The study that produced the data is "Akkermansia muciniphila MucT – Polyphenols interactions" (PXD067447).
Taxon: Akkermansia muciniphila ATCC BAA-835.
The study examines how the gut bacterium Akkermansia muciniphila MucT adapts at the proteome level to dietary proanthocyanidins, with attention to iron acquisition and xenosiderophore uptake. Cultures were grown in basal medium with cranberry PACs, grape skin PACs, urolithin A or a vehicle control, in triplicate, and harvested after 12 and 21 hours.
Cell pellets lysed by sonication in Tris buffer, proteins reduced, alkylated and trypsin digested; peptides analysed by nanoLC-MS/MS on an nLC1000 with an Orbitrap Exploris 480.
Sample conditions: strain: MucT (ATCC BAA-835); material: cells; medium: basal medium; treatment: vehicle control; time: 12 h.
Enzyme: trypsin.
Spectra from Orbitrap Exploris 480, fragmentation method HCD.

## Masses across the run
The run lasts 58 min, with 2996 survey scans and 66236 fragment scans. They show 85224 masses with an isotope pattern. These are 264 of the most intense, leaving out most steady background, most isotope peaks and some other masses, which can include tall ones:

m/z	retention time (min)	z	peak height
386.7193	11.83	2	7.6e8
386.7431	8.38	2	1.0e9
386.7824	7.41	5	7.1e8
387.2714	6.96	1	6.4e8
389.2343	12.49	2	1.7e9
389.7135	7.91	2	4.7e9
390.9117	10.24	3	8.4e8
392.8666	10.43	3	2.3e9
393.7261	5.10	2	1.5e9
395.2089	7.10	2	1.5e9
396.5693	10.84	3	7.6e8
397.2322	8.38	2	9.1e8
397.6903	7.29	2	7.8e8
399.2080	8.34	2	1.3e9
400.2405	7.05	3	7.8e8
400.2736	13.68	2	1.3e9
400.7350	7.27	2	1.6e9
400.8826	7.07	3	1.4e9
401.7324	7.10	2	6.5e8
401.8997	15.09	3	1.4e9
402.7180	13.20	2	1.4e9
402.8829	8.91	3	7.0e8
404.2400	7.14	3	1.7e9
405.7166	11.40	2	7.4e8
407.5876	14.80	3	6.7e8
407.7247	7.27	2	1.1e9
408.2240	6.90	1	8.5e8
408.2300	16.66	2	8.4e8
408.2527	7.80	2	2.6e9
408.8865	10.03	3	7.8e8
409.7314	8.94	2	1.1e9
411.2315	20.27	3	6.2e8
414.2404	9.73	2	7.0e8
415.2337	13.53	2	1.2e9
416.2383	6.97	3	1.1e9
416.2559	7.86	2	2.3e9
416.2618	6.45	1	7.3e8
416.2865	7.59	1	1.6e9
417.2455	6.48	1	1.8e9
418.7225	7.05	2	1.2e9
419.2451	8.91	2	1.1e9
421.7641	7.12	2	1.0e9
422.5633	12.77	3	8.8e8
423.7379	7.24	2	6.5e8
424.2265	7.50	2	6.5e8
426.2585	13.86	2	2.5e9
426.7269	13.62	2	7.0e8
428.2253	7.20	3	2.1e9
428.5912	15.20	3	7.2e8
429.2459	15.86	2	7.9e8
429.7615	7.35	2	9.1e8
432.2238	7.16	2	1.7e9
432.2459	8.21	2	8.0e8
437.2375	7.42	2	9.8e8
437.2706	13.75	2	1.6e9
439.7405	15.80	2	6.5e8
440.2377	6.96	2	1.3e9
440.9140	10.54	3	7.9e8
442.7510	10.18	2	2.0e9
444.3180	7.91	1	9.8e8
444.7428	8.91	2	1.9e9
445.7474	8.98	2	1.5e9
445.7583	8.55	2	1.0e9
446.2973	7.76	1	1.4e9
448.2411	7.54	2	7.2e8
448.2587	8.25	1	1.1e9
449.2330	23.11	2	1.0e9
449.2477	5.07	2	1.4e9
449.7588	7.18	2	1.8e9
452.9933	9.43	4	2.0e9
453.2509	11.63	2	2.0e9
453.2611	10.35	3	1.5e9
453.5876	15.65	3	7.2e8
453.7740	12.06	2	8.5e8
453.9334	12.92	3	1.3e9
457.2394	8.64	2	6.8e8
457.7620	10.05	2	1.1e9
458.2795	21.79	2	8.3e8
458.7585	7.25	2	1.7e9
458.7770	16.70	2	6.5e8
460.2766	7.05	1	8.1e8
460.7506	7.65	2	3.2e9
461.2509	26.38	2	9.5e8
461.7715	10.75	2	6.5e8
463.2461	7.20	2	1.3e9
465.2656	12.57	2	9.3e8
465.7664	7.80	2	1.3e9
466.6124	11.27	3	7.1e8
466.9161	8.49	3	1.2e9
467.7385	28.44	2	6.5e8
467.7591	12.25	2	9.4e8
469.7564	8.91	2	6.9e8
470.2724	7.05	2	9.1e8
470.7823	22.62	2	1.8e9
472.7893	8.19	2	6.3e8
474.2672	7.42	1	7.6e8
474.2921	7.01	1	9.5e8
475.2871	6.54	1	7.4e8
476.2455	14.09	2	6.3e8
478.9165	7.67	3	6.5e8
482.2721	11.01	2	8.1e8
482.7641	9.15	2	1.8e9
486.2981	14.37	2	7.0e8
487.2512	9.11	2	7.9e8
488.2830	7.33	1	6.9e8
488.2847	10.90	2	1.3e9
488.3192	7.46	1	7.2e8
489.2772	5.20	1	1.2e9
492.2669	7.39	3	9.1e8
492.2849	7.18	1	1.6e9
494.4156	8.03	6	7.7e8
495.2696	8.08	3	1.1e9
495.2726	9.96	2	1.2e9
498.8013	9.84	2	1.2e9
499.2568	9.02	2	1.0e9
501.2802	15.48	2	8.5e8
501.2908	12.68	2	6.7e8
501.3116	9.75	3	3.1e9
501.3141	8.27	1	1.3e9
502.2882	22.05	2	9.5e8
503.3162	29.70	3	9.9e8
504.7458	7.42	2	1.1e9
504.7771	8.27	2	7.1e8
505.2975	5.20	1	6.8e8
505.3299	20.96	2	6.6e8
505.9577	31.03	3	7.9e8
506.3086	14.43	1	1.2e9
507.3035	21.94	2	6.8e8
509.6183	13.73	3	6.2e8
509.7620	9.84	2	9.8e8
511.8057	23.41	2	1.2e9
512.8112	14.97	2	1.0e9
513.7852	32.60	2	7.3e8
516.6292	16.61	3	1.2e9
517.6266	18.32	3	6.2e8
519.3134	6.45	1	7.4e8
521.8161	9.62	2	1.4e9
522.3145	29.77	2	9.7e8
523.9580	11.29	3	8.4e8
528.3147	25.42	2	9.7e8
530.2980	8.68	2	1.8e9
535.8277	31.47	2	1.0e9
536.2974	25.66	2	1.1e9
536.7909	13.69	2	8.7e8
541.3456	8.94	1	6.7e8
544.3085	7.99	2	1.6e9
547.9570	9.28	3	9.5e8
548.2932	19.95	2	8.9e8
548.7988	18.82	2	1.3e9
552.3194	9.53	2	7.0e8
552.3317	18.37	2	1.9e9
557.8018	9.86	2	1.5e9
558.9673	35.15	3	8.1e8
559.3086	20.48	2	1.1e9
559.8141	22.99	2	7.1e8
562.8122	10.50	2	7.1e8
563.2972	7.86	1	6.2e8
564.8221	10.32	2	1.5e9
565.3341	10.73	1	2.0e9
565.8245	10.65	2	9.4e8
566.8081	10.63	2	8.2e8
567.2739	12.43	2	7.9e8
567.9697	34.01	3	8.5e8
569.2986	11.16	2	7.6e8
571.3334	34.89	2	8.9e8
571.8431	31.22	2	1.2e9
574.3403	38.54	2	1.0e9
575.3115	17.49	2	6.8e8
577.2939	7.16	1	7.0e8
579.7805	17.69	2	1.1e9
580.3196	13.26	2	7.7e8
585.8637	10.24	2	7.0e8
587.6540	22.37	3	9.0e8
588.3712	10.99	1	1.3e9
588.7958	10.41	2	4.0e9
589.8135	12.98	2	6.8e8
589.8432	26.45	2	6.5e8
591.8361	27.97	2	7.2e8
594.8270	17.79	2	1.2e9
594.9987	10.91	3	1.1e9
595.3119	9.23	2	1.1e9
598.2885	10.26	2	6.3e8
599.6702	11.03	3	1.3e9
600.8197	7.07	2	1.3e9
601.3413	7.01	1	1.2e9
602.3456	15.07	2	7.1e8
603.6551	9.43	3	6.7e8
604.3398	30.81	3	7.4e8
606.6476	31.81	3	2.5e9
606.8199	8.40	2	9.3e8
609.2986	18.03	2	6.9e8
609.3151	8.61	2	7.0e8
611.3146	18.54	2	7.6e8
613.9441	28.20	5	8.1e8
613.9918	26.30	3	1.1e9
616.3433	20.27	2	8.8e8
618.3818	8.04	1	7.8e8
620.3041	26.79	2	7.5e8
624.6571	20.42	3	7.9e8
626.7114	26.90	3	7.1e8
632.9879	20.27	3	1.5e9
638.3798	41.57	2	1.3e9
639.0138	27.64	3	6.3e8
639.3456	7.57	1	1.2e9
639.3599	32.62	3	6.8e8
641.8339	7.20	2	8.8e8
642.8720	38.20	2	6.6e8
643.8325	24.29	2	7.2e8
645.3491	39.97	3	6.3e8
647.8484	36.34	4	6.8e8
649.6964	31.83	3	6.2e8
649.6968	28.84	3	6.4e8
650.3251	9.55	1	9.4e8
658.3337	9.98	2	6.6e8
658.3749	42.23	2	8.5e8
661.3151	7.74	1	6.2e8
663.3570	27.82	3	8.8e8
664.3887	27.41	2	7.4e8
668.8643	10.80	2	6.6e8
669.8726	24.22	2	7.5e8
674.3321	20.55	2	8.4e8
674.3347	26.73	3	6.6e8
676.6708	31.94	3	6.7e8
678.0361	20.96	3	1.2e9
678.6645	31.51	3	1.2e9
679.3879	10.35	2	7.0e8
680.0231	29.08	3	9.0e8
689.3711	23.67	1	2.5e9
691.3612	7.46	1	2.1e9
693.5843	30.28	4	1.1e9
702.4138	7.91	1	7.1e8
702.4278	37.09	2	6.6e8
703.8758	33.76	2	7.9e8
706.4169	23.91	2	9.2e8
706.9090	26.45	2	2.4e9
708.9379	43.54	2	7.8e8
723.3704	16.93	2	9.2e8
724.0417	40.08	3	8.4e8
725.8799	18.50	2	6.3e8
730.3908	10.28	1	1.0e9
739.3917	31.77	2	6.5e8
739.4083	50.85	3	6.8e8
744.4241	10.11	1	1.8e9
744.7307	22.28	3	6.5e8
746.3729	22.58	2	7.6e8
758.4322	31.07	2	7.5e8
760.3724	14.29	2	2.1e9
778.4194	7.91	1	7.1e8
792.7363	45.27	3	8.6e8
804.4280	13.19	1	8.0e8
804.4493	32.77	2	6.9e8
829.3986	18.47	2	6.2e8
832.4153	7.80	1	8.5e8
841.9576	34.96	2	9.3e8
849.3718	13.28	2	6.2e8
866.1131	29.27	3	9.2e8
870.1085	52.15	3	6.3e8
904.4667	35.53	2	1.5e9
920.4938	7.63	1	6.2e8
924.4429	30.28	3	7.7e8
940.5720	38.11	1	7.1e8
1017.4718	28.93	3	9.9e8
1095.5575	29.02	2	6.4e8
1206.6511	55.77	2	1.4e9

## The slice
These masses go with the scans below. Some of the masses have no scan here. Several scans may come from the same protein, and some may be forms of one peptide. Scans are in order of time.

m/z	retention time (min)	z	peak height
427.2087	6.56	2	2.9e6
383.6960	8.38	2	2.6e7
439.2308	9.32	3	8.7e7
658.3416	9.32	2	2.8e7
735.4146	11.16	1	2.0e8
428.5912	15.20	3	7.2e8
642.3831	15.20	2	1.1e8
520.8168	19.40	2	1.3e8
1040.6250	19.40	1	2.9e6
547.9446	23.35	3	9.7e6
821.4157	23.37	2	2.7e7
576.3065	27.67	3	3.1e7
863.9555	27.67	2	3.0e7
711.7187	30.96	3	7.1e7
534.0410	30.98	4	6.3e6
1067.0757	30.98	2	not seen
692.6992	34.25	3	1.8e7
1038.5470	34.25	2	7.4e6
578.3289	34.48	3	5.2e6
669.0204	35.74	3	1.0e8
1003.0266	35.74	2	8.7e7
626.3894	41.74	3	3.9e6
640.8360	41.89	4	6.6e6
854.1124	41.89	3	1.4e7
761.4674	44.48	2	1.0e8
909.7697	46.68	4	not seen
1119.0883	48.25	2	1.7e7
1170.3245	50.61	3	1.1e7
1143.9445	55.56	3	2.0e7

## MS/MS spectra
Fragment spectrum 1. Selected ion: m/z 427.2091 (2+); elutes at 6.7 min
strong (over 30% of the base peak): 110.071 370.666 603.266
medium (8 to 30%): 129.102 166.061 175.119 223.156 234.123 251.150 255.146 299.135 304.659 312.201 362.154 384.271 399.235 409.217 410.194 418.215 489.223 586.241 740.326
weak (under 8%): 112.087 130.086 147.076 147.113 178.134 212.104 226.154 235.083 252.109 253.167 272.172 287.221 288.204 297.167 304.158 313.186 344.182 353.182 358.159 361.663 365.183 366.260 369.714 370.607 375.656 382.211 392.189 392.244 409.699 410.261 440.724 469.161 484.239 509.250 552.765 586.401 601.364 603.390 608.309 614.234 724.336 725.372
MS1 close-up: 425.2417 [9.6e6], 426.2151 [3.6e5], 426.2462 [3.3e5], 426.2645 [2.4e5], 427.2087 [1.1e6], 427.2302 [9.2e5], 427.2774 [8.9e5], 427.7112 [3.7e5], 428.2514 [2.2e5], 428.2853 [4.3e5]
Matched peaks:
175.119: y1
272.172: y2
489.223: y4
603.266: y5
740.326: y6
370.666: y6++
251.150: b2
255.146: y2-NH3
586.241: y5-NH3
362.154: y6-NH3++
223.156: a2
252.109: int(HN)
469.161: int(HNNC)
110.071: imm(H)
112.087: imm(R-NH3)
Plausible peptides:
- IHNNCPR [firm]
From: Hydrogenase (NiFe) small subunit HydA (Amuc_2128, B2UPQ9)

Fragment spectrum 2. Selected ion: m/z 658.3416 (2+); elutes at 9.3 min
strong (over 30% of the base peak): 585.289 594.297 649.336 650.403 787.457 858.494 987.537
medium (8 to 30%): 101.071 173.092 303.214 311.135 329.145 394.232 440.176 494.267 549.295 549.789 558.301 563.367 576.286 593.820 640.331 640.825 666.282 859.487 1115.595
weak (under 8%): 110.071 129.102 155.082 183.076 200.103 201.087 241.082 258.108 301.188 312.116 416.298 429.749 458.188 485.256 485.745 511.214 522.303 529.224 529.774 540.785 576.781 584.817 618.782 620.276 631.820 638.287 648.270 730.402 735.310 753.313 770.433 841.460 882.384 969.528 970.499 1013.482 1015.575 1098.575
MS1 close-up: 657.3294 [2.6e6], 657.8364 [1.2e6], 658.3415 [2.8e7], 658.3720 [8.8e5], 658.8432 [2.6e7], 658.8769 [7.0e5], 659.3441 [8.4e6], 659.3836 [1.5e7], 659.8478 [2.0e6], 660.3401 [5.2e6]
Matched peaks:
303.214: y2
416.298: y3
563.367: y4
650.403: y5
787.457: y6
394.232: y6++
858.494: y7
429.749: y7++
987.537: y8
1115.595: y9
558.301: y9++
593.820: y10++
201.087: b2
329.145: b3
458.188: b4
529.224: b5
666.282: b6
753.313: b7
585.289: b10++
129.102: y1-H2O
770.433: y6-NH3
841.460: y7-NH3
969.528: y8-H2O
1098.575: y9-NH3
549.295: y9-H2O++
549.789: y9-NH3++
584.817: y10-H2O++
183.076: b2-H2O
311.135: b3-H2O
312.116: b3-NH3
440.176: b4-H2O
511.214: b5-H2O
648.270: b6-H2O
735.310: b7-H2O
576.286: b10-H2O++
576.781: b10-NH3++
173.092: a2
638.287: a6
649.336: parent-H2O++
200.103: int(AQ)
258.108: int(QE)
101.071: imm(Q)
110.071: imm(H)
Plausible peptides:
- EAQEAHSFIRK [firm]
From: Triosephosphate isomerase (tpiA, B2UP29)

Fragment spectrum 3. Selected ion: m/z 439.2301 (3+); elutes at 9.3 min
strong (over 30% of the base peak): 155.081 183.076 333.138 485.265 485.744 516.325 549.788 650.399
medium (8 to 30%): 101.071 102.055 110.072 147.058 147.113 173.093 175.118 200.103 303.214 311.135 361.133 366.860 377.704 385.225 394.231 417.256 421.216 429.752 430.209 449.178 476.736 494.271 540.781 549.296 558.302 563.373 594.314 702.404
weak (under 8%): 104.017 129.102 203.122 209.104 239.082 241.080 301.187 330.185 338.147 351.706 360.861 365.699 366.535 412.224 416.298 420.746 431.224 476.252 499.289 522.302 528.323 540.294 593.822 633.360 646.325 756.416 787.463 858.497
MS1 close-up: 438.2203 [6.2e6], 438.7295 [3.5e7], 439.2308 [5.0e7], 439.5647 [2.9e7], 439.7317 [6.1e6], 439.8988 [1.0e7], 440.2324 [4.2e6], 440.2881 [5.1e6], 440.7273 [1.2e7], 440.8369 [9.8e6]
The same neutral mass as scan 2, in a different charge state and at about the same time. Shared peaks include that scan's y4, y5, y6, y6++, y7, y7++, y9++ and y10++.
Matched peaks:
147.113: y1
303.214: y2
416.298: y3
563.373: y4
650.399: y5
787.463: y6
394.231: y6++
858.497: y7
429.752: y7++
494.271: y8++
558.302: y9++
593.822: y10++
129.102: y1-H2O
385.225: y6-H2O++
420.746: y7-H2O++
485.265: y8-H2O++
549.296: y9-H2O++
549.788: y9-NH3++
183.076: b2-H2O
311.135: b3-H2O
102.055: a1
173.093: a2
200.103: int(AQ)
209.104: int(AH)
338.147: int(EAH)
101.071: imm(Q)
110.072: imm(H)
Plausible peptides:
- EAQEAHSFIRK [firm]
From: Triosephosphate isomerase (tpiA, B2UP29)

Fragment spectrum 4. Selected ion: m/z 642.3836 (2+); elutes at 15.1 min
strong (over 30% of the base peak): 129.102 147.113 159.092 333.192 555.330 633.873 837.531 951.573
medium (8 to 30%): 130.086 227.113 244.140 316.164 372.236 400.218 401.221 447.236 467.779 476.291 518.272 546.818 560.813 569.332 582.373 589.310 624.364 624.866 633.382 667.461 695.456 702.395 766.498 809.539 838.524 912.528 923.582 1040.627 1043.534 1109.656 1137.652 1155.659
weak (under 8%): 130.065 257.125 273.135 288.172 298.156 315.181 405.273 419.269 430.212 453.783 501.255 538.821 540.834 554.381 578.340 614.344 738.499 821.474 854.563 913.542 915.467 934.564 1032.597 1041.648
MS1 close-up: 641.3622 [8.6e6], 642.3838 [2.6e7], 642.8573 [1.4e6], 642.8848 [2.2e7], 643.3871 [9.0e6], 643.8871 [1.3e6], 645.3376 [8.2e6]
Matched peaks:
147.113: y1
333.192: y2
447.236: y3
518.272: y4
589.310: y5
702.395: y6
912.528: y8
1040.627: y9
244.140: b2
372.236: b3
582.373: b5
695.456: b6
766.498: b7
837.531: b8
419.269: b8++
951.573: b9
476.291: b9++
1137.652: b10
569.332: b10++
129.102: y1-H2O
130.086: y1-NH3
315.181: y2-H2O
316.164: y2-NH3
430.212: y3-NH3
227.113: b2-NH3
467.779: b9-NH3++
560.813: b10-NH3++
554.381: a5
667.461: a6
738.499: a7
809.539: a8
923.582: a9
1109.656: a10
633.382: parent-H2O++
633.873: parent-NH3++
257.125: int(AAN)
159.092: imm(W)
Plausible peptides:
- SRKPIIAANWK [firm]
From: Triosephosphate isomerase (tpiA, B2UP29)

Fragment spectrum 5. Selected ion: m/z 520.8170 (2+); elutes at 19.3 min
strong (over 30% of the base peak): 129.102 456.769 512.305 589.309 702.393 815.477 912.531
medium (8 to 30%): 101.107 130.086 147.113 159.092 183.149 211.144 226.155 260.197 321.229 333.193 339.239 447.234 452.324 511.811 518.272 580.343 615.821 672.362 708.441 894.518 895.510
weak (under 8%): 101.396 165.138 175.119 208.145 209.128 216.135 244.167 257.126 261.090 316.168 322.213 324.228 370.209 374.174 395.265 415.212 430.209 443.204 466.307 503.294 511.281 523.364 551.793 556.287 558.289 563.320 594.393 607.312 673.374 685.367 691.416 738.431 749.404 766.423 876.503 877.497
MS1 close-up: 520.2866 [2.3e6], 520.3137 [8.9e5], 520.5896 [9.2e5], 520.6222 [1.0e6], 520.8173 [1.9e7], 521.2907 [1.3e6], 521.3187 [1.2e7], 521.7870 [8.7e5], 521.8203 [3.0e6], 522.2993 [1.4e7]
Compared with scan 4, the neutral mass is about 243.13 Da lighter. The peaks in common include scan 4's y1, y2, y3, y4, y5, y6 and y8. Shifted by that mass: that scan's b5 to 339.239 (b3 here), b6 to 452.324 (b4 here), b7 to 523.364 (b5 here), b8 to 594.393 (b6 here), b9 to 708.441 (b7 here).
Matched peaks:
147.113: y1
333.193: y2
447.234: y3
518.272: y4
589.309: y5
702.393: y6
815.477: y7
912.531: y8
456.769: y8++
226.155: b2
339.239: b3
452.324: b4
523.364: b5
594.393: b6
708.441: b7
894.518: b8
129.102: y1-H2O
130.086: y1-NH3
316.168: y2-NH3
430.209: y3-NH3
685.367: y6-NH3
895.510: y8-NH3
208.145: b2-H2O
209.128: b2-NH3
321.229: b3-H2O
322.213: b3-NH3
691.416: b7-NH3
876.503: b8-H2O
877.497: b8-NH3
101.107: a1
511.811: parent-H2O++
512.305: parent-NH3++
183.149: int(PI-CO)
211.144: int(PI)
257.126: int(AAN)
324.228: int(PII)
370.209: int(IAAN)
395.265: int(PIIA)
443.204: int(AANW)
580.343: int(PIIAAN)
159.092: imm(W)
Plausible peptides:
- KPIIAANWK [firm]
From: Triosephosphate isomerase (tpiA, B2UP29)

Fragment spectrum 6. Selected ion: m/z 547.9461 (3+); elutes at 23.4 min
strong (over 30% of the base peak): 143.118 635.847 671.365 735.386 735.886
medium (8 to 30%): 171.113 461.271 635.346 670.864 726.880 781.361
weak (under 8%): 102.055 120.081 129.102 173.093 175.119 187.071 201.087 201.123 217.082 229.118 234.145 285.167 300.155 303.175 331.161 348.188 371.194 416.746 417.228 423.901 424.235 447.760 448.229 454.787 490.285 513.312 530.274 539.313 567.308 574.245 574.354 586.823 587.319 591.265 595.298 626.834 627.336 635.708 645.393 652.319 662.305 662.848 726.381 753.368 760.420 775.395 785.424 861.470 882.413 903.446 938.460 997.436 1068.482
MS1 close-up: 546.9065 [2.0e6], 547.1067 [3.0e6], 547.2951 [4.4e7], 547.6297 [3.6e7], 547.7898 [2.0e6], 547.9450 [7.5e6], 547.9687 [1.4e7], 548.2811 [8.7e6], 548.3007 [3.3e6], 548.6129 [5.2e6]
Matched peaks:
234.145: y2
348.188: y3
461.271: y4
574.354: y5
645.393: y6
760.420: y7
861.470: y8
285.167: b2
448.229: b3
595.298: b4
652.319: b5
781.361: b6
882.413: b7
997.436: b8
1068.482: b9
129.102: y1-H2O
331.161: y3-NH3
753.368: a6
102.055: imm(E)
120.081: imm(F)
Plausible peptides:
- RQYFGETDAIINSK [firm]
From: Triosephosphate isomerase (tpiA, B2UP29)

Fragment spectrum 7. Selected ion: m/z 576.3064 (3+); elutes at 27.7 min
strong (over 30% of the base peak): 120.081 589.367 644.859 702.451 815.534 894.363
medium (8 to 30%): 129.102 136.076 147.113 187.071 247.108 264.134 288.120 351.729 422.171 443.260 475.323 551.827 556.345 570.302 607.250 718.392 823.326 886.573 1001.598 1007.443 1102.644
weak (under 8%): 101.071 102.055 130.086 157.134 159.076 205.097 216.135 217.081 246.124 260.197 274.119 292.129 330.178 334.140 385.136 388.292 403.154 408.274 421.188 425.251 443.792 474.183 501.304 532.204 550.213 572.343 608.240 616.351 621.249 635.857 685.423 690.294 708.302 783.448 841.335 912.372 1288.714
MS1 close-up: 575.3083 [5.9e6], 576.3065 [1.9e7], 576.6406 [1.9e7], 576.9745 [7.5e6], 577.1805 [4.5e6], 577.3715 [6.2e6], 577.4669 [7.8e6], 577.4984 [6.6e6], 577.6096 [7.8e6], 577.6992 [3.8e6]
Matched peaks:
147.113: y1
260.197: y2
388.292: y3
475.323: y4
589.367: y5
702.451: y6
351.729: y6++
815.534: y7
408.274: y7++
886.573: y8
443.792: y8++
1001.598: y9
501.304: y9++
1102.644: y10
551.827: y10++
616.351: y11++
1288.714: y12
644.859: y12++
718.392: y13++
292.129: b2
841.335: b7
912.372: b8
129.102: y1-H2O
130.086: y1-NH3
572.343: y5-NH3
685.423: y6-NH3
635.857: y12-H2O++
274.119: b2-H2O
421.188: b3-H2O
422.171: b3-NH3
607.250: b5-H2O
608.240: b5-NH3
708.302: b6-H2O
823.326: b7-H2O
894.363: b8-H2O
1007.443: b9-H2O
101.071: a1
264.134: a2
570.302: parent-H2O+++
159.076: int(GE-CO)
187.071: int(GE)
205.097: int(FG)
216.135: int(SK)
217.081: int(TD)
288.120: int(GET)
330.178: int(NSK)
334.140: int(FGE)
443.260: int(INSK)
102.055: imm(E)
120.081: imm(F)
136.076: imm(Y)
Plausible peptides:
- QYFGETDAIINSKIK [firm]
From: Triosephosphate isomerase (tpiA, B2UP29)

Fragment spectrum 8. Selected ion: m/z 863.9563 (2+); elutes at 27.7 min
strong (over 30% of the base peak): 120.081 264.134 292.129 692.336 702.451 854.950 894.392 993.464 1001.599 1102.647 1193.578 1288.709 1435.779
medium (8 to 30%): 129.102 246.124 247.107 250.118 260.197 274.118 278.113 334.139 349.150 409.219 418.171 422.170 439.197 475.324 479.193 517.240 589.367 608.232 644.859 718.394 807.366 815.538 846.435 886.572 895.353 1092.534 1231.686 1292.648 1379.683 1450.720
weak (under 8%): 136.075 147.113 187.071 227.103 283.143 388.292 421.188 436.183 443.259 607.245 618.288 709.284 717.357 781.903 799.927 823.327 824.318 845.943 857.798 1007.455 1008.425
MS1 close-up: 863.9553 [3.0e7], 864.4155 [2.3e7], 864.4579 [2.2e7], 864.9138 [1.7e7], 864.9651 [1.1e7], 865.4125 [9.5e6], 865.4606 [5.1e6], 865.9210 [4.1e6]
The same neutral mass as scan 7, in a different charge state and at about the same time. The peaks in common include that scan's y6, y7, y8, y9, y10, y12, y12++ and y13++.
Matched peaks:
147.113: y1
260.197: y2
388.292: y3
475.324: y4
589.367: y5
702.451: y6
815.538: y7
886.572: y8
1001.599: y9
1102.647: y10
1231.686: y11
1288.709: y12
644.859: y12++
1435.779: y13
718.394: y13++
799.927: y14++
292.129: b2
439.197: b3
129.102: y1-H2O
274.118: b2-H2O
421.188: b3-H2O
422.170: b3-NH3
479.193: b4-NH3
608.232: b5-NH3
709.284: b6-NH3
823.327: b7-H2O
895.353: b8-NH3
1007.455: b9-H2O
1008.425: b9-NH3
781.903: b14-H2O++
264.134: a2
854.950: parent-H2O++
187.071: int(GE)
334.139: int(FGE)
443.259: int(INSK)
120.081: imm(F)
136.075: imm(Y)
Plausible peptides:
- QYFGETDAIINSKIK [firm]
From: Triosephosphate isomerase (tpiA, B2UP29)
Probable co-eluting peptide: NYASVTVVSDPADYAR, 2+, precursor 864.41. Ions: b2 278.113, b3 349.150, y3 409.219, b4 436.183, y6 692.336, y7 807.366, y8 894.392, y9 993.464, y10 1092.534, y11 1193.578, y12 1292.648, y13 1379.683, y14 1450.720

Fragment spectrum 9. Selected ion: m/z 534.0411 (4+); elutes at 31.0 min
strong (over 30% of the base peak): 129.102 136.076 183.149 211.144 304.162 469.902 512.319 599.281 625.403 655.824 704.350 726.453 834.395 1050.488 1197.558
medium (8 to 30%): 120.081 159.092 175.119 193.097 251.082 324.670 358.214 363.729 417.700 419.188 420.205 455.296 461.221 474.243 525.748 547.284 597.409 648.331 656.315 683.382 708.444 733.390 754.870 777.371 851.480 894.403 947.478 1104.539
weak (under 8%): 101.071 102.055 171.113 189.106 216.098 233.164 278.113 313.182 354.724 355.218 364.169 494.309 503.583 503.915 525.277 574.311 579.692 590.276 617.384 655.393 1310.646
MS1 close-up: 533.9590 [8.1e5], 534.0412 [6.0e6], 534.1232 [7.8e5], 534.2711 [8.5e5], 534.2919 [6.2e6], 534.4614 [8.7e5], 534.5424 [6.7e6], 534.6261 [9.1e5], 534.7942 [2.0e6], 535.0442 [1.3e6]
Matched peaks:
175.119: y1
304.162: y2
419.188: y3
547.284: y4
648.331: y5
324.670: y5++
777.371: y6
834.395: y7
417.700: y7++
947.478: y8
474.243: y8++
1050.488: y9
525.748: y9++
1197.558: y10
599.281: y10++
1310.646: y11
655.824: y11++
704.350: y12++
469.902: y12+++
754.870: y13++
503.583: y13+++
455.296: b5
512.319: b6
625.403: b7
726.453: b8
363.729: b8++
590.276: y10-H2O++
494.309: b6-H2O
708.444: b8-H2O
354.724: b8-H2O++
355.218: b8-NH3++
597.409: a7
171.113: int(GI)
183.149: int(PI-CO)
211.144: int(PI)
358.214: int(PIF)
364.169: int(IFC)
461.221: int(PIFC)
102.055: imm(E)
120.081: imm(F)
503.915: y13+++ iso1
Plausible peptides:
- KAIAAGITPIFCIGETKDER [firm]
From: Triosephosphate isomerase (tpiA, B2UP29)

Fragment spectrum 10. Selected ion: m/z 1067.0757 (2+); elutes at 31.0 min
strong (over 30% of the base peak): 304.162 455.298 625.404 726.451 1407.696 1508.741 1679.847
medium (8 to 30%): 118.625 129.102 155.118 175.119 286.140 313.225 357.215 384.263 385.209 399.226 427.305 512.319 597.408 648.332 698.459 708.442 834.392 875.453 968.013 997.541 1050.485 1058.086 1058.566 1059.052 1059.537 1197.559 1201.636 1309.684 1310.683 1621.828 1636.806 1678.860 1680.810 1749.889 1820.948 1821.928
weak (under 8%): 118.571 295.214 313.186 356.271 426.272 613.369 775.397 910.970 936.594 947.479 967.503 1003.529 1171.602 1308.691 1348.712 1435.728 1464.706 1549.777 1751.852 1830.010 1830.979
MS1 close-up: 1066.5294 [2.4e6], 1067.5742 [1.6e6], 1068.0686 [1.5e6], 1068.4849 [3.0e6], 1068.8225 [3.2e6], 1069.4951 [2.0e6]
Same neutral mass as scan 9, at another charge and at about the same time. Recurring here: scan 9's b8, y1, y2, y5, y7, y8, y9 and y10.
Matched peaks:
175.119: y1
304.162: y2
648.332: y5
834.392: y7
947.479: y8
1050.485: y9
1197.559: y10
1407.696: y12
1508.741: y13
1621.828: y14
1678.860: y15
1749.889: y16
875.453: y16++
910.970: y17++
967.503: y18++
313.225: b3
384.263: b4
455.298: b5
512.319: b6
625.404: b7
726.451: b8
936.594: b10
295.214: b3-H2O
708.442: b8-H2O
427.305: a5
597.408: a7
698.459: a8
1058.566: parent-NH3++
313.186: int(IAAG)
968.013: y18++ iso1
Plausible peptides:
- KAIAAGITPIFCIGETKDER [firm]
From: Triosephosphate isomerase (tpiA, B2UP29)

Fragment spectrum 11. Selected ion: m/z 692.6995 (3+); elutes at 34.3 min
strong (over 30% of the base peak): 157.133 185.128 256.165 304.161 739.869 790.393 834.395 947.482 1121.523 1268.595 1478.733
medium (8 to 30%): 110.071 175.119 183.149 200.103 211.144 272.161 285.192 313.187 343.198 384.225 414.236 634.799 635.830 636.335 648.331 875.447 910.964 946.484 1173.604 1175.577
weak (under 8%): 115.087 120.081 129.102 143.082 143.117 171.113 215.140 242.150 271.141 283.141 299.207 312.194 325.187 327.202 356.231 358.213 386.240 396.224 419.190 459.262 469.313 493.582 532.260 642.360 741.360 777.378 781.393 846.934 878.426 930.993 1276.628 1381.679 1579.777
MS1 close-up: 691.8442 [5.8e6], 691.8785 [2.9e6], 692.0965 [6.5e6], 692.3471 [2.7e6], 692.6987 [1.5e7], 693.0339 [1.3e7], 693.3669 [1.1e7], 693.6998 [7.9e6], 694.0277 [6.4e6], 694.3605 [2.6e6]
Compared with scan 9, the neutral mass is about 57.06 Da lighter. Recurring here: scan 9's y1, y2, y3, y5, y6, y7 and y8.
Matched peaks:
175.119: y1
304.161: y2
419.190: y3
648.331: y5
777.378: y6
834.395: y7
947.482: y8
1121.523: y9
1268.595: y10
634.799: y10++
1381.679: y11
1478.733: y12
739.869: y12++
1579.777: y13
790.393: y13++
846.934: y14++
875.447: y15++
910.964: y16++
946.484: y17++
185.128: b2
256.165: b3
327.202: b4
384.225: b5
781.393: y13-H2O++
157.133: a2
299.207: a4
356.231: a5
115.087: int(AA-CO)
143.082: int(AA)
143.117: int(GI-CO)
171.113: int(GI)
183.149: int(PI-CO)
200.103: int(AAG)
211.144: int(PI)
215.140: int(IT)
242.150: int(AGI)
272.161: int(GIT)
312.194: int(ITP)
313.187: int(IAAG)
343.198: int(AGIT)
358.213: int(PIF)
459.262: int(TPIF)
532.260: int(PIFC[+71.0371])
120.081: imm(F)
Plausible peptides:
- AIAAGITPIFC[+71.0371]IGETKDER [good]
From: Triosephosphate isomerase (tpiA, B2UP29)

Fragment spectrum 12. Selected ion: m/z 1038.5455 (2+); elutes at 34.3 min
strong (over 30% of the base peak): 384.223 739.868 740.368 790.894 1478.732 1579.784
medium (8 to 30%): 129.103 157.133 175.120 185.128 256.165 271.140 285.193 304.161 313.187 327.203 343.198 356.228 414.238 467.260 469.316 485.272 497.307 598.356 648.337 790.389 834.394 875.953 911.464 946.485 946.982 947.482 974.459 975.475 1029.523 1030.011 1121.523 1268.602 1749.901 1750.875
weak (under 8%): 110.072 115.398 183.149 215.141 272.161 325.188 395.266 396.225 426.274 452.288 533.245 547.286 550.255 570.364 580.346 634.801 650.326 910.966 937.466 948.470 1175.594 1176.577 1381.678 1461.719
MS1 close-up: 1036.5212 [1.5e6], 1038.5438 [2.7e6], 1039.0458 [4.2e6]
Same neutral mass as scan 11, at another charge and at about the same time. The peaks in common include scan 11's y10++, y11, y12, y12++, y13, y13++, y16++ and y17++.
Matched peaks:
175.120: y1
304.161: y2
547.286: y4
648.337: y5
834.394: y7
947.482: y8
1121.523: y9
1268.602: y10
634.801: y10++
1381.678: y11
1478.732: y12
739.868: y12++
1579.784: y13
790.389: y13++
1749.901: y15
910.966: y16++
946.485: y17++
185.128: b2
256.165: b3
327.203: b4
384.223: b5
497.307: b6
598.356: b7
1461.719: y12-NH3
937.466: y17-H2O++
580.346: b7-H2O
157.133: a2
356.228: a5
469.316: a6
570.364: a7
1029.523: parent-H2O++
215.141: int(IT)
272.161: int(GIT)
313.187: int(IAAG)
343.198: int(AGIT)
740.368: y12++ iso1
790.894: y13++ iso1
911.464: y16++ iso1
946.982: y17++ iso1
Plausible peptides:
- AIAAGITPIFC[+71.0371]IGETKDER [good]
From: Triosephosphate isomerase (tpiA, B2UP29)

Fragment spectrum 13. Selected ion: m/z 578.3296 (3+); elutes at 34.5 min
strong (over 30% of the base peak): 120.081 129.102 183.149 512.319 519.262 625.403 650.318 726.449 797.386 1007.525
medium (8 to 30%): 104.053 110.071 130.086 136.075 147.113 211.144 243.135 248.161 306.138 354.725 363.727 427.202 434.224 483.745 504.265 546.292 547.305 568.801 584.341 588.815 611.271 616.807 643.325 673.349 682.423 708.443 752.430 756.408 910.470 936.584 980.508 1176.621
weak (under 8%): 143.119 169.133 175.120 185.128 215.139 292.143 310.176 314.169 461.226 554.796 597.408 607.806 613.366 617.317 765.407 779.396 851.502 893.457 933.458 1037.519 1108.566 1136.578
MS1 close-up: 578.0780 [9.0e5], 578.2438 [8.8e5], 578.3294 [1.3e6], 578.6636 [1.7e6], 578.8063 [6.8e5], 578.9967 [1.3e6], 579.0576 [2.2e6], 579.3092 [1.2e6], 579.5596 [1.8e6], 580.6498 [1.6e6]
Compared with scan 9, the neutral mass is about 400.17 Da lighter. Shared peaks include that scan's b6, b7, b8 and b8++. Moved by the same mass: scan 9's y4 to 147.113 (y1 here), y5 to 248.161 (y2 here), y7 to 434.224 (y4 here), y8 to 547.305 (y5 here), y9 to 650.318 (y6 here).
Matched peaks:
147.113: y1
248.161: y2
434.224: y4
547.305: y5
650.318: y6
797.386: y7
910.470: y8
1007.525: y9
504.265: y9++
1108.566: y10
512.319: b6
625.403: b7
726.449: b8
363.727: b8++
936.584: b10
129.102: y1-H2O
130.086: y1-NH3
708.443: b8-H2O
354.725: b8-H2O++
597.408: a7
183.149: int(PI-CO)
185.128: int(AI)
211.144: int(PI)
215.139: int(IT)
120.081: imm(F)
Plausible peptides:
- KAIAAGITPIFCIGETK [firm]
From: Triosephosphate isomerase (tpiA, B2UP29)
Probable co-eluting peptide: ERMGHIELAVPVSHIWFYK, 4+, precursor 578.81. Ions: y2 310.176, b5 611.271, y4 643.325, y5 756.408, b9 1037.519, y9 1176.621

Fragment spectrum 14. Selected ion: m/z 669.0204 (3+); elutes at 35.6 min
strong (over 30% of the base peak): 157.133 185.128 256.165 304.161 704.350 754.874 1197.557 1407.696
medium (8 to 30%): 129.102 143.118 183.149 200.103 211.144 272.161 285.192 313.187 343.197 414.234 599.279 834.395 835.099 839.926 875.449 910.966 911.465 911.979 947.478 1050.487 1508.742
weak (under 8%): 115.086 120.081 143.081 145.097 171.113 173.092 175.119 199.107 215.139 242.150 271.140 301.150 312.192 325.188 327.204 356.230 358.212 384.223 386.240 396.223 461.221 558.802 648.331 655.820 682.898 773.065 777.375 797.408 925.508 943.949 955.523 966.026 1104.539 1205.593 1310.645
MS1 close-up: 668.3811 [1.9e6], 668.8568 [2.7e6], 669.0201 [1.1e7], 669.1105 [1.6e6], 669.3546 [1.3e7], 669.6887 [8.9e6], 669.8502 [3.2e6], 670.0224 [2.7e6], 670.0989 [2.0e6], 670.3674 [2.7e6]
Compared with scan 12, this peptide measures about 71.04 Da lighter. The peaks in common include scan 12's b3, b4, b5, y1, y2, y5, y7 and y8. Shifted by that mass, divided by the ion's charge: scan 12's y9 to 1050.487, y10 to 1197.557, y10++ to 599.279, y11 to 1310.645, y12 to 1407.696.
Matched peaks:
175.119: y1
304.161: y2
648.331: y5
777.375: y6
834.395: y7
947.478: y8
1050.487: y9
1197.557: y10
599.279: y10++
1310.645: y11
655.820: y11++
1407.696: y12
704.350: y12++
1508.742: y13
754.874: y13++
839.926: y15++
875.449: y16++
910.966: y17++
185.128: b2
256.165: b3
327.204: b4
384.223: b5
157.133: a2
356.230: a5
115.086: int(AA-CO)
143.081: int(AA)
143.118: int(GI-CO)
171.113: int(GI)
183.149: int(PI-CO)
199.107: int(TP)
200.103: int(AAG)
211.144: int(PI)
215.139: int(IT)
242.150: int(AGI)
272.161: int(GIT)
312.192: int(ITP)
313.187: int(IAAG)
343.197: int(AGIT)
358.212: int(PIF)
461.221: int(PIFC)
120.081: imm(F)
911.465: y17++ iso1
Plausible peptides:
- AIAAGITPIFCIGETKDER [firm]
From: Triosephosphate isomerase (tpiA, B2UP29)

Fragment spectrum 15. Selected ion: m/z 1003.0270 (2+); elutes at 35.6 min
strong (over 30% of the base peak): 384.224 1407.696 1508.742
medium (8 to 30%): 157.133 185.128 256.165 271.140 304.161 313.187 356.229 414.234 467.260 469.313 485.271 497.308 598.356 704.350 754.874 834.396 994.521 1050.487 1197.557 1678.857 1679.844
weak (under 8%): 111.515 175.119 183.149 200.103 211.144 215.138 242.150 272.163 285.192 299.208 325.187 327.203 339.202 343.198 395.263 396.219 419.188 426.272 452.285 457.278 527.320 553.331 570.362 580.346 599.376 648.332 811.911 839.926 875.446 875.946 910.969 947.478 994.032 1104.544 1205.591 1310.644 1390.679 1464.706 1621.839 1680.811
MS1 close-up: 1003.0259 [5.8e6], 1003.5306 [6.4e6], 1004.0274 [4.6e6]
Same neutral mass as scan 14, in a different charge state and at about the same time. Shared peaks include that scan's y11, y12, y12++, y13, y13++, y15++, y16++ and y17++.
Matched peaks:
175.119: y1
304.161: y2
419.188: y3
648.332: y5
834.396: y7
947.478: y8
1050.487: y9
1197.557: y10
1310.644: y11
1407.696: y12
704.350: y12++
1508.742: y13
754.874: y13++
1621.839: y14
1678.857: y15
839.926: y15++
875.446: y16++
910.969: y17++
185.128: b2
256.165: b3
327.203: b4
384.224: b5
497.308: b6
598.356: b7
1390.679: y12-NH3
580.346: b7-H2O
157.133: a2
299.208: a4
356.229: a5
469.313: a6
570.362: a7
183.149: int(PI-CO)
200.103: int(AAG)
211.144: int(PI)
215.138: int(IT)
242.150: int(AGI)
272.163: int(GIT)
313.187: int(IAAG)
343.198: int(AGIT)
875.946: y16++ iso1
Plausible peptides:
- AIAAGITPIFCIGETKDER [firm]
From: Triosephosphate isomerase (tpiA, B2UP29)

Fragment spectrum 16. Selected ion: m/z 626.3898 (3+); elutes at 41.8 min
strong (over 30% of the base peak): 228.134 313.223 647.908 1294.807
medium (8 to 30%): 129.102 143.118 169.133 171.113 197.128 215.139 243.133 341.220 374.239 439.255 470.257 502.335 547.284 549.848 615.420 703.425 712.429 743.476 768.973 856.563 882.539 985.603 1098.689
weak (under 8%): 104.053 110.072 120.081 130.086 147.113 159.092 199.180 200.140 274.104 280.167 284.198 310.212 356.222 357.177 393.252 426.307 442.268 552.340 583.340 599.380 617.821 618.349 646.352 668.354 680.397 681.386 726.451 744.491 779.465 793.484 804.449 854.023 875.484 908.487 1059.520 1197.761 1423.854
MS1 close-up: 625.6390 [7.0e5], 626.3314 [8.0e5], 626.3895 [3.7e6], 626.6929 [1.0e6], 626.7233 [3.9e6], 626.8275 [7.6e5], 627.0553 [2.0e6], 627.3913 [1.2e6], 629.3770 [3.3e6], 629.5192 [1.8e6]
Matched peaks:
147.113: y1
374.239: y4
502.335: y5
615.420: y6
743.476: y7
856.563: y8
985.603: y9
1098.689: y10
549.848: y10++
1197.761: y11
599.380: y11++
1294.807: y12
647.908: y12++
1423.854: y13
712.429: y13++
768.973: y14++
854.023: y16++
882.539: y17++
171.113: b2
228.134: b3
341.220: b4
583.340: b6
680.397: b7
779.465: b8
129.102: y1-H2O
130.086: y1-NH3
726.451: y7-NH3
703.425: y13-H2O++
143.118: a2
200.140: a3
313.223: a4
169.133: int(PV-CO)
197.128: int(PV)
215.139: int(LE-CO)
243.133: int(LE)
284.198: int(GIL)
310.212: int(PVL)
439.255: int(LEPV)
552.340: int(PVLEI)
Plausible peptides:
- LGGILEPVLEIQLKGGLK [tentative]
- LGGILEPVLEIQIKGGLK [tentative]
From: Triosephosphate isomerase (tpiA, B2UP29)

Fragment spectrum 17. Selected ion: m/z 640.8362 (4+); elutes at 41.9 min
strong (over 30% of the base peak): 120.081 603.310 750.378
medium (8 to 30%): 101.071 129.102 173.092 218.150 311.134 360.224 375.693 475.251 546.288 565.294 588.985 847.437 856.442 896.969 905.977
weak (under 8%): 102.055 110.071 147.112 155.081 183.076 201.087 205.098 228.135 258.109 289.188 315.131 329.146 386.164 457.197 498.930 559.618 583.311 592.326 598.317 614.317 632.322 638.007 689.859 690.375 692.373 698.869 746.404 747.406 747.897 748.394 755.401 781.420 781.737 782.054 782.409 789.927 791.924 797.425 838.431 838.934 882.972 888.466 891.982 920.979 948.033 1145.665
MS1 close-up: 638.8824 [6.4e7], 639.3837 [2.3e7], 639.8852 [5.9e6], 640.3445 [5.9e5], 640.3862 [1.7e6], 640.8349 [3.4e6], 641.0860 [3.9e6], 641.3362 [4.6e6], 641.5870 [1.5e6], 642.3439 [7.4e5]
Matched peaks:
147.112: y1
218.150: y2
289.188: y3
360.224: y4
475.251: y5
546.288: y6
603.310: y7
750.378: y8
375.693: y8++
201.087: b2
329.146: b3
698.869: b12++
856.442: b15++
905.977: b16++
129.102: y1-H2O
183.076: b2-H2O
311.134: b3-H2O
689.859: b12-H2O++
746.404: b13-H2O++
789.927: b14-H2O++
847.437: b15-H2O++
896.969: b16-H2O++
102.055: a1
173.092: a2
205.098: int(FG)
258.109: int(QE)
315.131: int(GADA)
101.071: imm(Q)
110.071: imm(H)
120.081: imm(F)
Plausible peptides:
- EAQEAHSFIRKVISDVFGADAAAK [firm]
From: Triosephosphate isomerase (tpiA, B2UP29)

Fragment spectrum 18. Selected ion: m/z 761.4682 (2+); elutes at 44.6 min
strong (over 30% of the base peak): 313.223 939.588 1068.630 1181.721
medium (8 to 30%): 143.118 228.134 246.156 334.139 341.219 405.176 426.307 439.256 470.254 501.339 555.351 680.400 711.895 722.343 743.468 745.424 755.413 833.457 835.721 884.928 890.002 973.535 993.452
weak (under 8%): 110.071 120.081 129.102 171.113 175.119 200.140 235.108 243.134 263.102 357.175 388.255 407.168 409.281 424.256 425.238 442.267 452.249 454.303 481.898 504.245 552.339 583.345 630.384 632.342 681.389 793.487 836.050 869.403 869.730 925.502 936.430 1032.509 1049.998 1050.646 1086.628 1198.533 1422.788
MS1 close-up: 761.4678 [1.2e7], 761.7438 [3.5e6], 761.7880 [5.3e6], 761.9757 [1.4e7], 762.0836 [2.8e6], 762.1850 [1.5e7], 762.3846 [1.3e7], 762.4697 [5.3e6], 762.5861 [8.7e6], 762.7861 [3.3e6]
Matched peaks:
388.255: y3
501.339: y4
630.384: y5
743.468: y6
939.588: y8
1068.630: y9
1181.721: y10
171.113: b2
228.134: b3
341.219: b4
454.303: b5
583.345: b6
680.400: b7
129.102: y1-H2O
143.118: a2
200.140: a3
313.223: a4
426.307: a5
555.351: a6
243.134: int(LE)
439.256: int(LEPV)
552.339: int(PVLEI)
Plausible peptides:
- LGGILEPVLEIQLK [tentative]
- LGGILEPVLEIQIK [tentative]
From: Triosephosphate isomerase (tpiA, B2UP29)

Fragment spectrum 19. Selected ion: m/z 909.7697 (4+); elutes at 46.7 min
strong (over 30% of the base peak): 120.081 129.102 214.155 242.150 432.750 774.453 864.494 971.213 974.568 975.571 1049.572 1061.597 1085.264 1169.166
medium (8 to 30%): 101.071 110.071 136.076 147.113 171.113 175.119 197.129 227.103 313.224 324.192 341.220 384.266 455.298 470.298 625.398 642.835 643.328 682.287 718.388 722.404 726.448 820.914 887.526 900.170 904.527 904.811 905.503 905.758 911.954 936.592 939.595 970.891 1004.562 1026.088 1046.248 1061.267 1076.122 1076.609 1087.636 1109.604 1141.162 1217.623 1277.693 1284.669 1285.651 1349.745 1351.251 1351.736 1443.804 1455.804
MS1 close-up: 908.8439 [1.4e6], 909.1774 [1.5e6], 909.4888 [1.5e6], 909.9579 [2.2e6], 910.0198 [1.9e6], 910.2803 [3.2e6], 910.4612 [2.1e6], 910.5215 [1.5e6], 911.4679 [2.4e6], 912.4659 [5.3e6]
Matched peaks:
147.113: y1
939.595: y8
470.298: y8++
1076.122: y19++
1169.166: y21++
1455.804: y26++
1004.562: y27+++
1061.267: y29+++
313.224: b3
384.266: b4
455.298: b5
625.398: b7
726.448: b8
936.592: b10
129.102: y1-H2O
1049.572: b20-NH3++
905.503: parent-NH3++++
242.150: int(AGI)
341.220: int(LGGI)
101.071: imm(Q)
120.081: imm(F)
905.758: parent-NH3++++ iso1
1061.597: y29+++ iso1
Plausible peptides:
- KAIAAGITPIFCIGETKDERLGGILEPVLEIQLK [tentative]
- KAIAAGITPIFCIGETKDERLGGILEPVLEIQIK [tentative]
From: Triosephosphate isomerase (tpiA, B2UP29)

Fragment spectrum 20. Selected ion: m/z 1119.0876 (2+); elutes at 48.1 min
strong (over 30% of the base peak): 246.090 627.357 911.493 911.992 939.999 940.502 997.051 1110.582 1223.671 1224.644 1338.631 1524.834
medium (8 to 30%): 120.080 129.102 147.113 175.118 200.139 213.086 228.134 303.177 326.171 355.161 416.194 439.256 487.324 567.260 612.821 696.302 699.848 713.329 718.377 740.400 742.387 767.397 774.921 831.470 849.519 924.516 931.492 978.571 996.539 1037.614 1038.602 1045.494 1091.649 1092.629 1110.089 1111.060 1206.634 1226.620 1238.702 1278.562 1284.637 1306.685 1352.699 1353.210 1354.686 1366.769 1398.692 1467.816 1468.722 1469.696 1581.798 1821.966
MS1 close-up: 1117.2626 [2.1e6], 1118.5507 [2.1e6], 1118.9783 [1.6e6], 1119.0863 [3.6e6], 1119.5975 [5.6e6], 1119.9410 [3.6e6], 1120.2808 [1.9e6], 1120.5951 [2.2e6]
Matched peaks:
147.113: y1
487.324: y4
849.519: y7
978.571: y8
1091.649: y9
1238.702: y10
1366.769: y11
1467.816: y12
1524.834: y13
1821.966: y16
911.493: y16++
939.999: y17++
996.539: y18++
246.090: b2
416.194: b4
713.329: b7
129.102: y1-H2O
931.492: y17-NH3++
567.260: b6-NH3
696.302: b7-NH3
1110.089: parent-H2O++
1110.582: parent-NH3++
355.161: int(GPAE)
120.080: imm(F)
911.992: y16++ iso1
940.502: y17++ iso1
Plausible peptides:
- MNIGPAEGTQFIESFKNLIK [firm]
From: Triosephosphate isomerase (tpiA, B2UP29)

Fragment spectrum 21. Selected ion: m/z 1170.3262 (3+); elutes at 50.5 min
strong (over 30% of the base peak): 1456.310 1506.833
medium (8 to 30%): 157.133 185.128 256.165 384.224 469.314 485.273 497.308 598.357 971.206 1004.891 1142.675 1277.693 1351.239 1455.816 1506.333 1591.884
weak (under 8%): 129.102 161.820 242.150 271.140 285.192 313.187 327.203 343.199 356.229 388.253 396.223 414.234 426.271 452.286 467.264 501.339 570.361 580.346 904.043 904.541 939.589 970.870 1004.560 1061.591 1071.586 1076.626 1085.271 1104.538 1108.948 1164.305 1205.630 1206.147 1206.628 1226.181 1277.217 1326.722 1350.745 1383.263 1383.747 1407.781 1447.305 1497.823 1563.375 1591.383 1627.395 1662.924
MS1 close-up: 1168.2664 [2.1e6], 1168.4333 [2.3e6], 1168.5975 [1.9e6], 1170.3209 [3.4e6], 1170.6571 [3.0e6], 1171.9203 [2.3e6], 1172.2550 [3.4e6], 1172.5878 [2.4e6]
Matched peaks: none
Plausible peptides: unidentified

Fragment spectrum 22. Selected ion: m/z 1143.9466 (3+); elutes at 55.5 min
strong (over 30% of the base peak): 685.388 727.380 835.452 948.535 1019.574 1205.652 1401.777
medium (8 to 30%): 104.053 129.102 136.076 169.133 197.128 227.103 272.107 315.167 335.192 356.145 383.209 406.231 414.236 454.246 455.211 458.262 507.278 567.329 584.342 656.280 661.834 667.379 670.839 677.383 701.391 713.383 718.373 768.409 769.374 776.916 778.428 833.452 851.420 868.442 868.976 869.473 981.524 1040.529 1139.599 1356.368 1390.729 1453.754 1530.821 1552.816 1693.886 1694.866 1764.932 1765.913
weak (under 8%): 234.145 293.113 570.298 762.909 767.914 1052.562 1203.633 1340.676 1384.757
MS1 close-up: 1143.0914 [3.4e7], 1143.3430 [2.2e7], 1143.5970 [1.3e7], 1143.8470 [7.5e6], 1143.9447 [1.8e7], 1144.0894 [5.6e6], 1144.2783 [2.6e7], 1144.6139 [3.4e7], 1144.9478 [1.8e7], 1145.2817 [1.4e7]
Matched peaks:
234.145: y2
335.192: y3
406.231: y4
507.278: y5
677.383: y7
778.428: y8
835.452: y9
948.535: y10
1019.574: y11
1205.652: y12
1401.777: y14
701.391: y14++
1530.821: y15
1693.886: y16
1764.932: y17
584.342: b6
685.388: b7
1040.529: b10
1139.599: b11
570.298: b11++
1340.676: b13
670.839: b13++
1453.754: b14
727.380: b14++
1552.816: b15
776.916: b15++
833.452: b16++
868.976: b17++
129.102: y1-H2O
1384.757: y14-NH3
667.379: b7-H2O
383.209: b8-NH3++
661.834: b13-H2O++
718.373: b14-H2O++
767.914: b15-H2O++
768.409: b15-NH3++
169.133: int(PV-CO)
197.128: int(PV)
227.103: int(PE)
293.113: int(YE)
315.167: int(SNL)
356.145: int(PEE)
414.236: int(GLKD)
454.246: int(PVWA)
455.211: int(PEEV)
458.262: int(KDLT)
567.329: int(PVWAI)
136.076: imm(Y)
869.473: b17++ iso1
Plausible peptides:
- GGLKDLTPEEVSNLVIAYEPVWAIGTGLTATSK [firm]
From: Triosephosphate isomerase (tpiA, B2UP29)

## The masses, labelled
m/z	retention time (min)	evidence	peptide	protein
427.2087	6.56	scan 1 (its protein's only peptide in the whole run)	IHNNCPR	Hydrogenase (NiFe) small subunit HydA (B2UPQ9) (rests on one peptide)
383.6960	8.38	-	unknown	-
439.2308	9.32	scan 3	EAQEAHSFIRK	tpiA
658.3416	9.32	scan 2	EAQEAHSFIRK	tpiA
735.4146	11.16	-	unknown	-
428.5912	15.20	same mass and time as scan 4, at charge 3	SRKPIIAANWK	tpiA
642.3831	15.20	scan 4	SRKPIIAANWK	tpiA
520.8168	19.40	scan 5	KPIIAANWK	tpiA
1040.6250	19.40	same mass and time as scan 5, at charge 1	KPIIAANWK	tpiA
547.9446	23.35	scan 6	RQYFGETDAIINSK	tpiA
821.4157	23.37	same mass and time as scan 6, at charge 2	RQYFGETDAIINSK	tpiA
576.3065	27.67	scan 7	QYFGETDAIINSKIK	tpiA
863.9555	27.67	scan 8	QYFGETDAIINSKIK	tpiA
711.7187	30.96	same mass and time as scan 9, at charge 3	KAIAAGITPIFCIGETKDER	tpiA
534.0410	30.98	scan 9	KAIAAGITPIFCIGETKDER	tpiA
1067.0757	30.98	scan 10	KAIAAGITPIFCIGETKDER	tpiA
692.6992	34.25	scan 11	AIAAGITPIFC[+71.0371]IGETKDER	tpiA
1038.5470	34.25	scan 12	AIAAGITPIFC[+71.0371]IGETKDER	tpiA
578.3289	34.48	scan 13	KAIAAGITPIFCIGETK	tpiA
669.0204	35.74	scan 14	AIAAGITPIFCIGETKDER	tpiA
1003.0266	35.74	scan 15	AIAAGITPIFCIGETKDER	tpiA
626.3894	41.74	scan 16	LGGILEPVLEIQLKGGLK (I or L uncertain)	tpiA
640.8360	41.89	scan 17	EAQEAHSFIRKVISDVFGADAAAK	tpiA
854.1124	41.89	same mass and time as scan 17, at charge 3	EAQEAHSFIRKVISDVFGADAAAK	tpiA
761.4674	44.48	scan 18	LGGILEPVLEIQLK (I or L uncertain)	tpiA
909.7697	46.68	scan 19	KAIAAGITPIFCIGETKDERLGGILEPVLEIQLK (I or L uncertain)	tpiA
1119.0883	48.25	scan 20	MNIGPAEGTQFIESFKNLIK	tpiA
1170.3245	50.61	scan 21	unknown	-
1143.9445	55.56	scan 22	GGLKDLTPEEVSNLVIAYEPVWAIGTGLTATSK	tpiA

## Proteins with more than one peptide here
- Scans 2, 3, 4, 5, 6, 7, 8, 9, 10, 11, 12, 13, 14, 15, 16, 17, 18, 19, 20 and 22: 14 peptides of Triosephosphate isomerase (tpiA, B2UP29). These scans cover residues 2-32 and 102-208 of its 254 residues.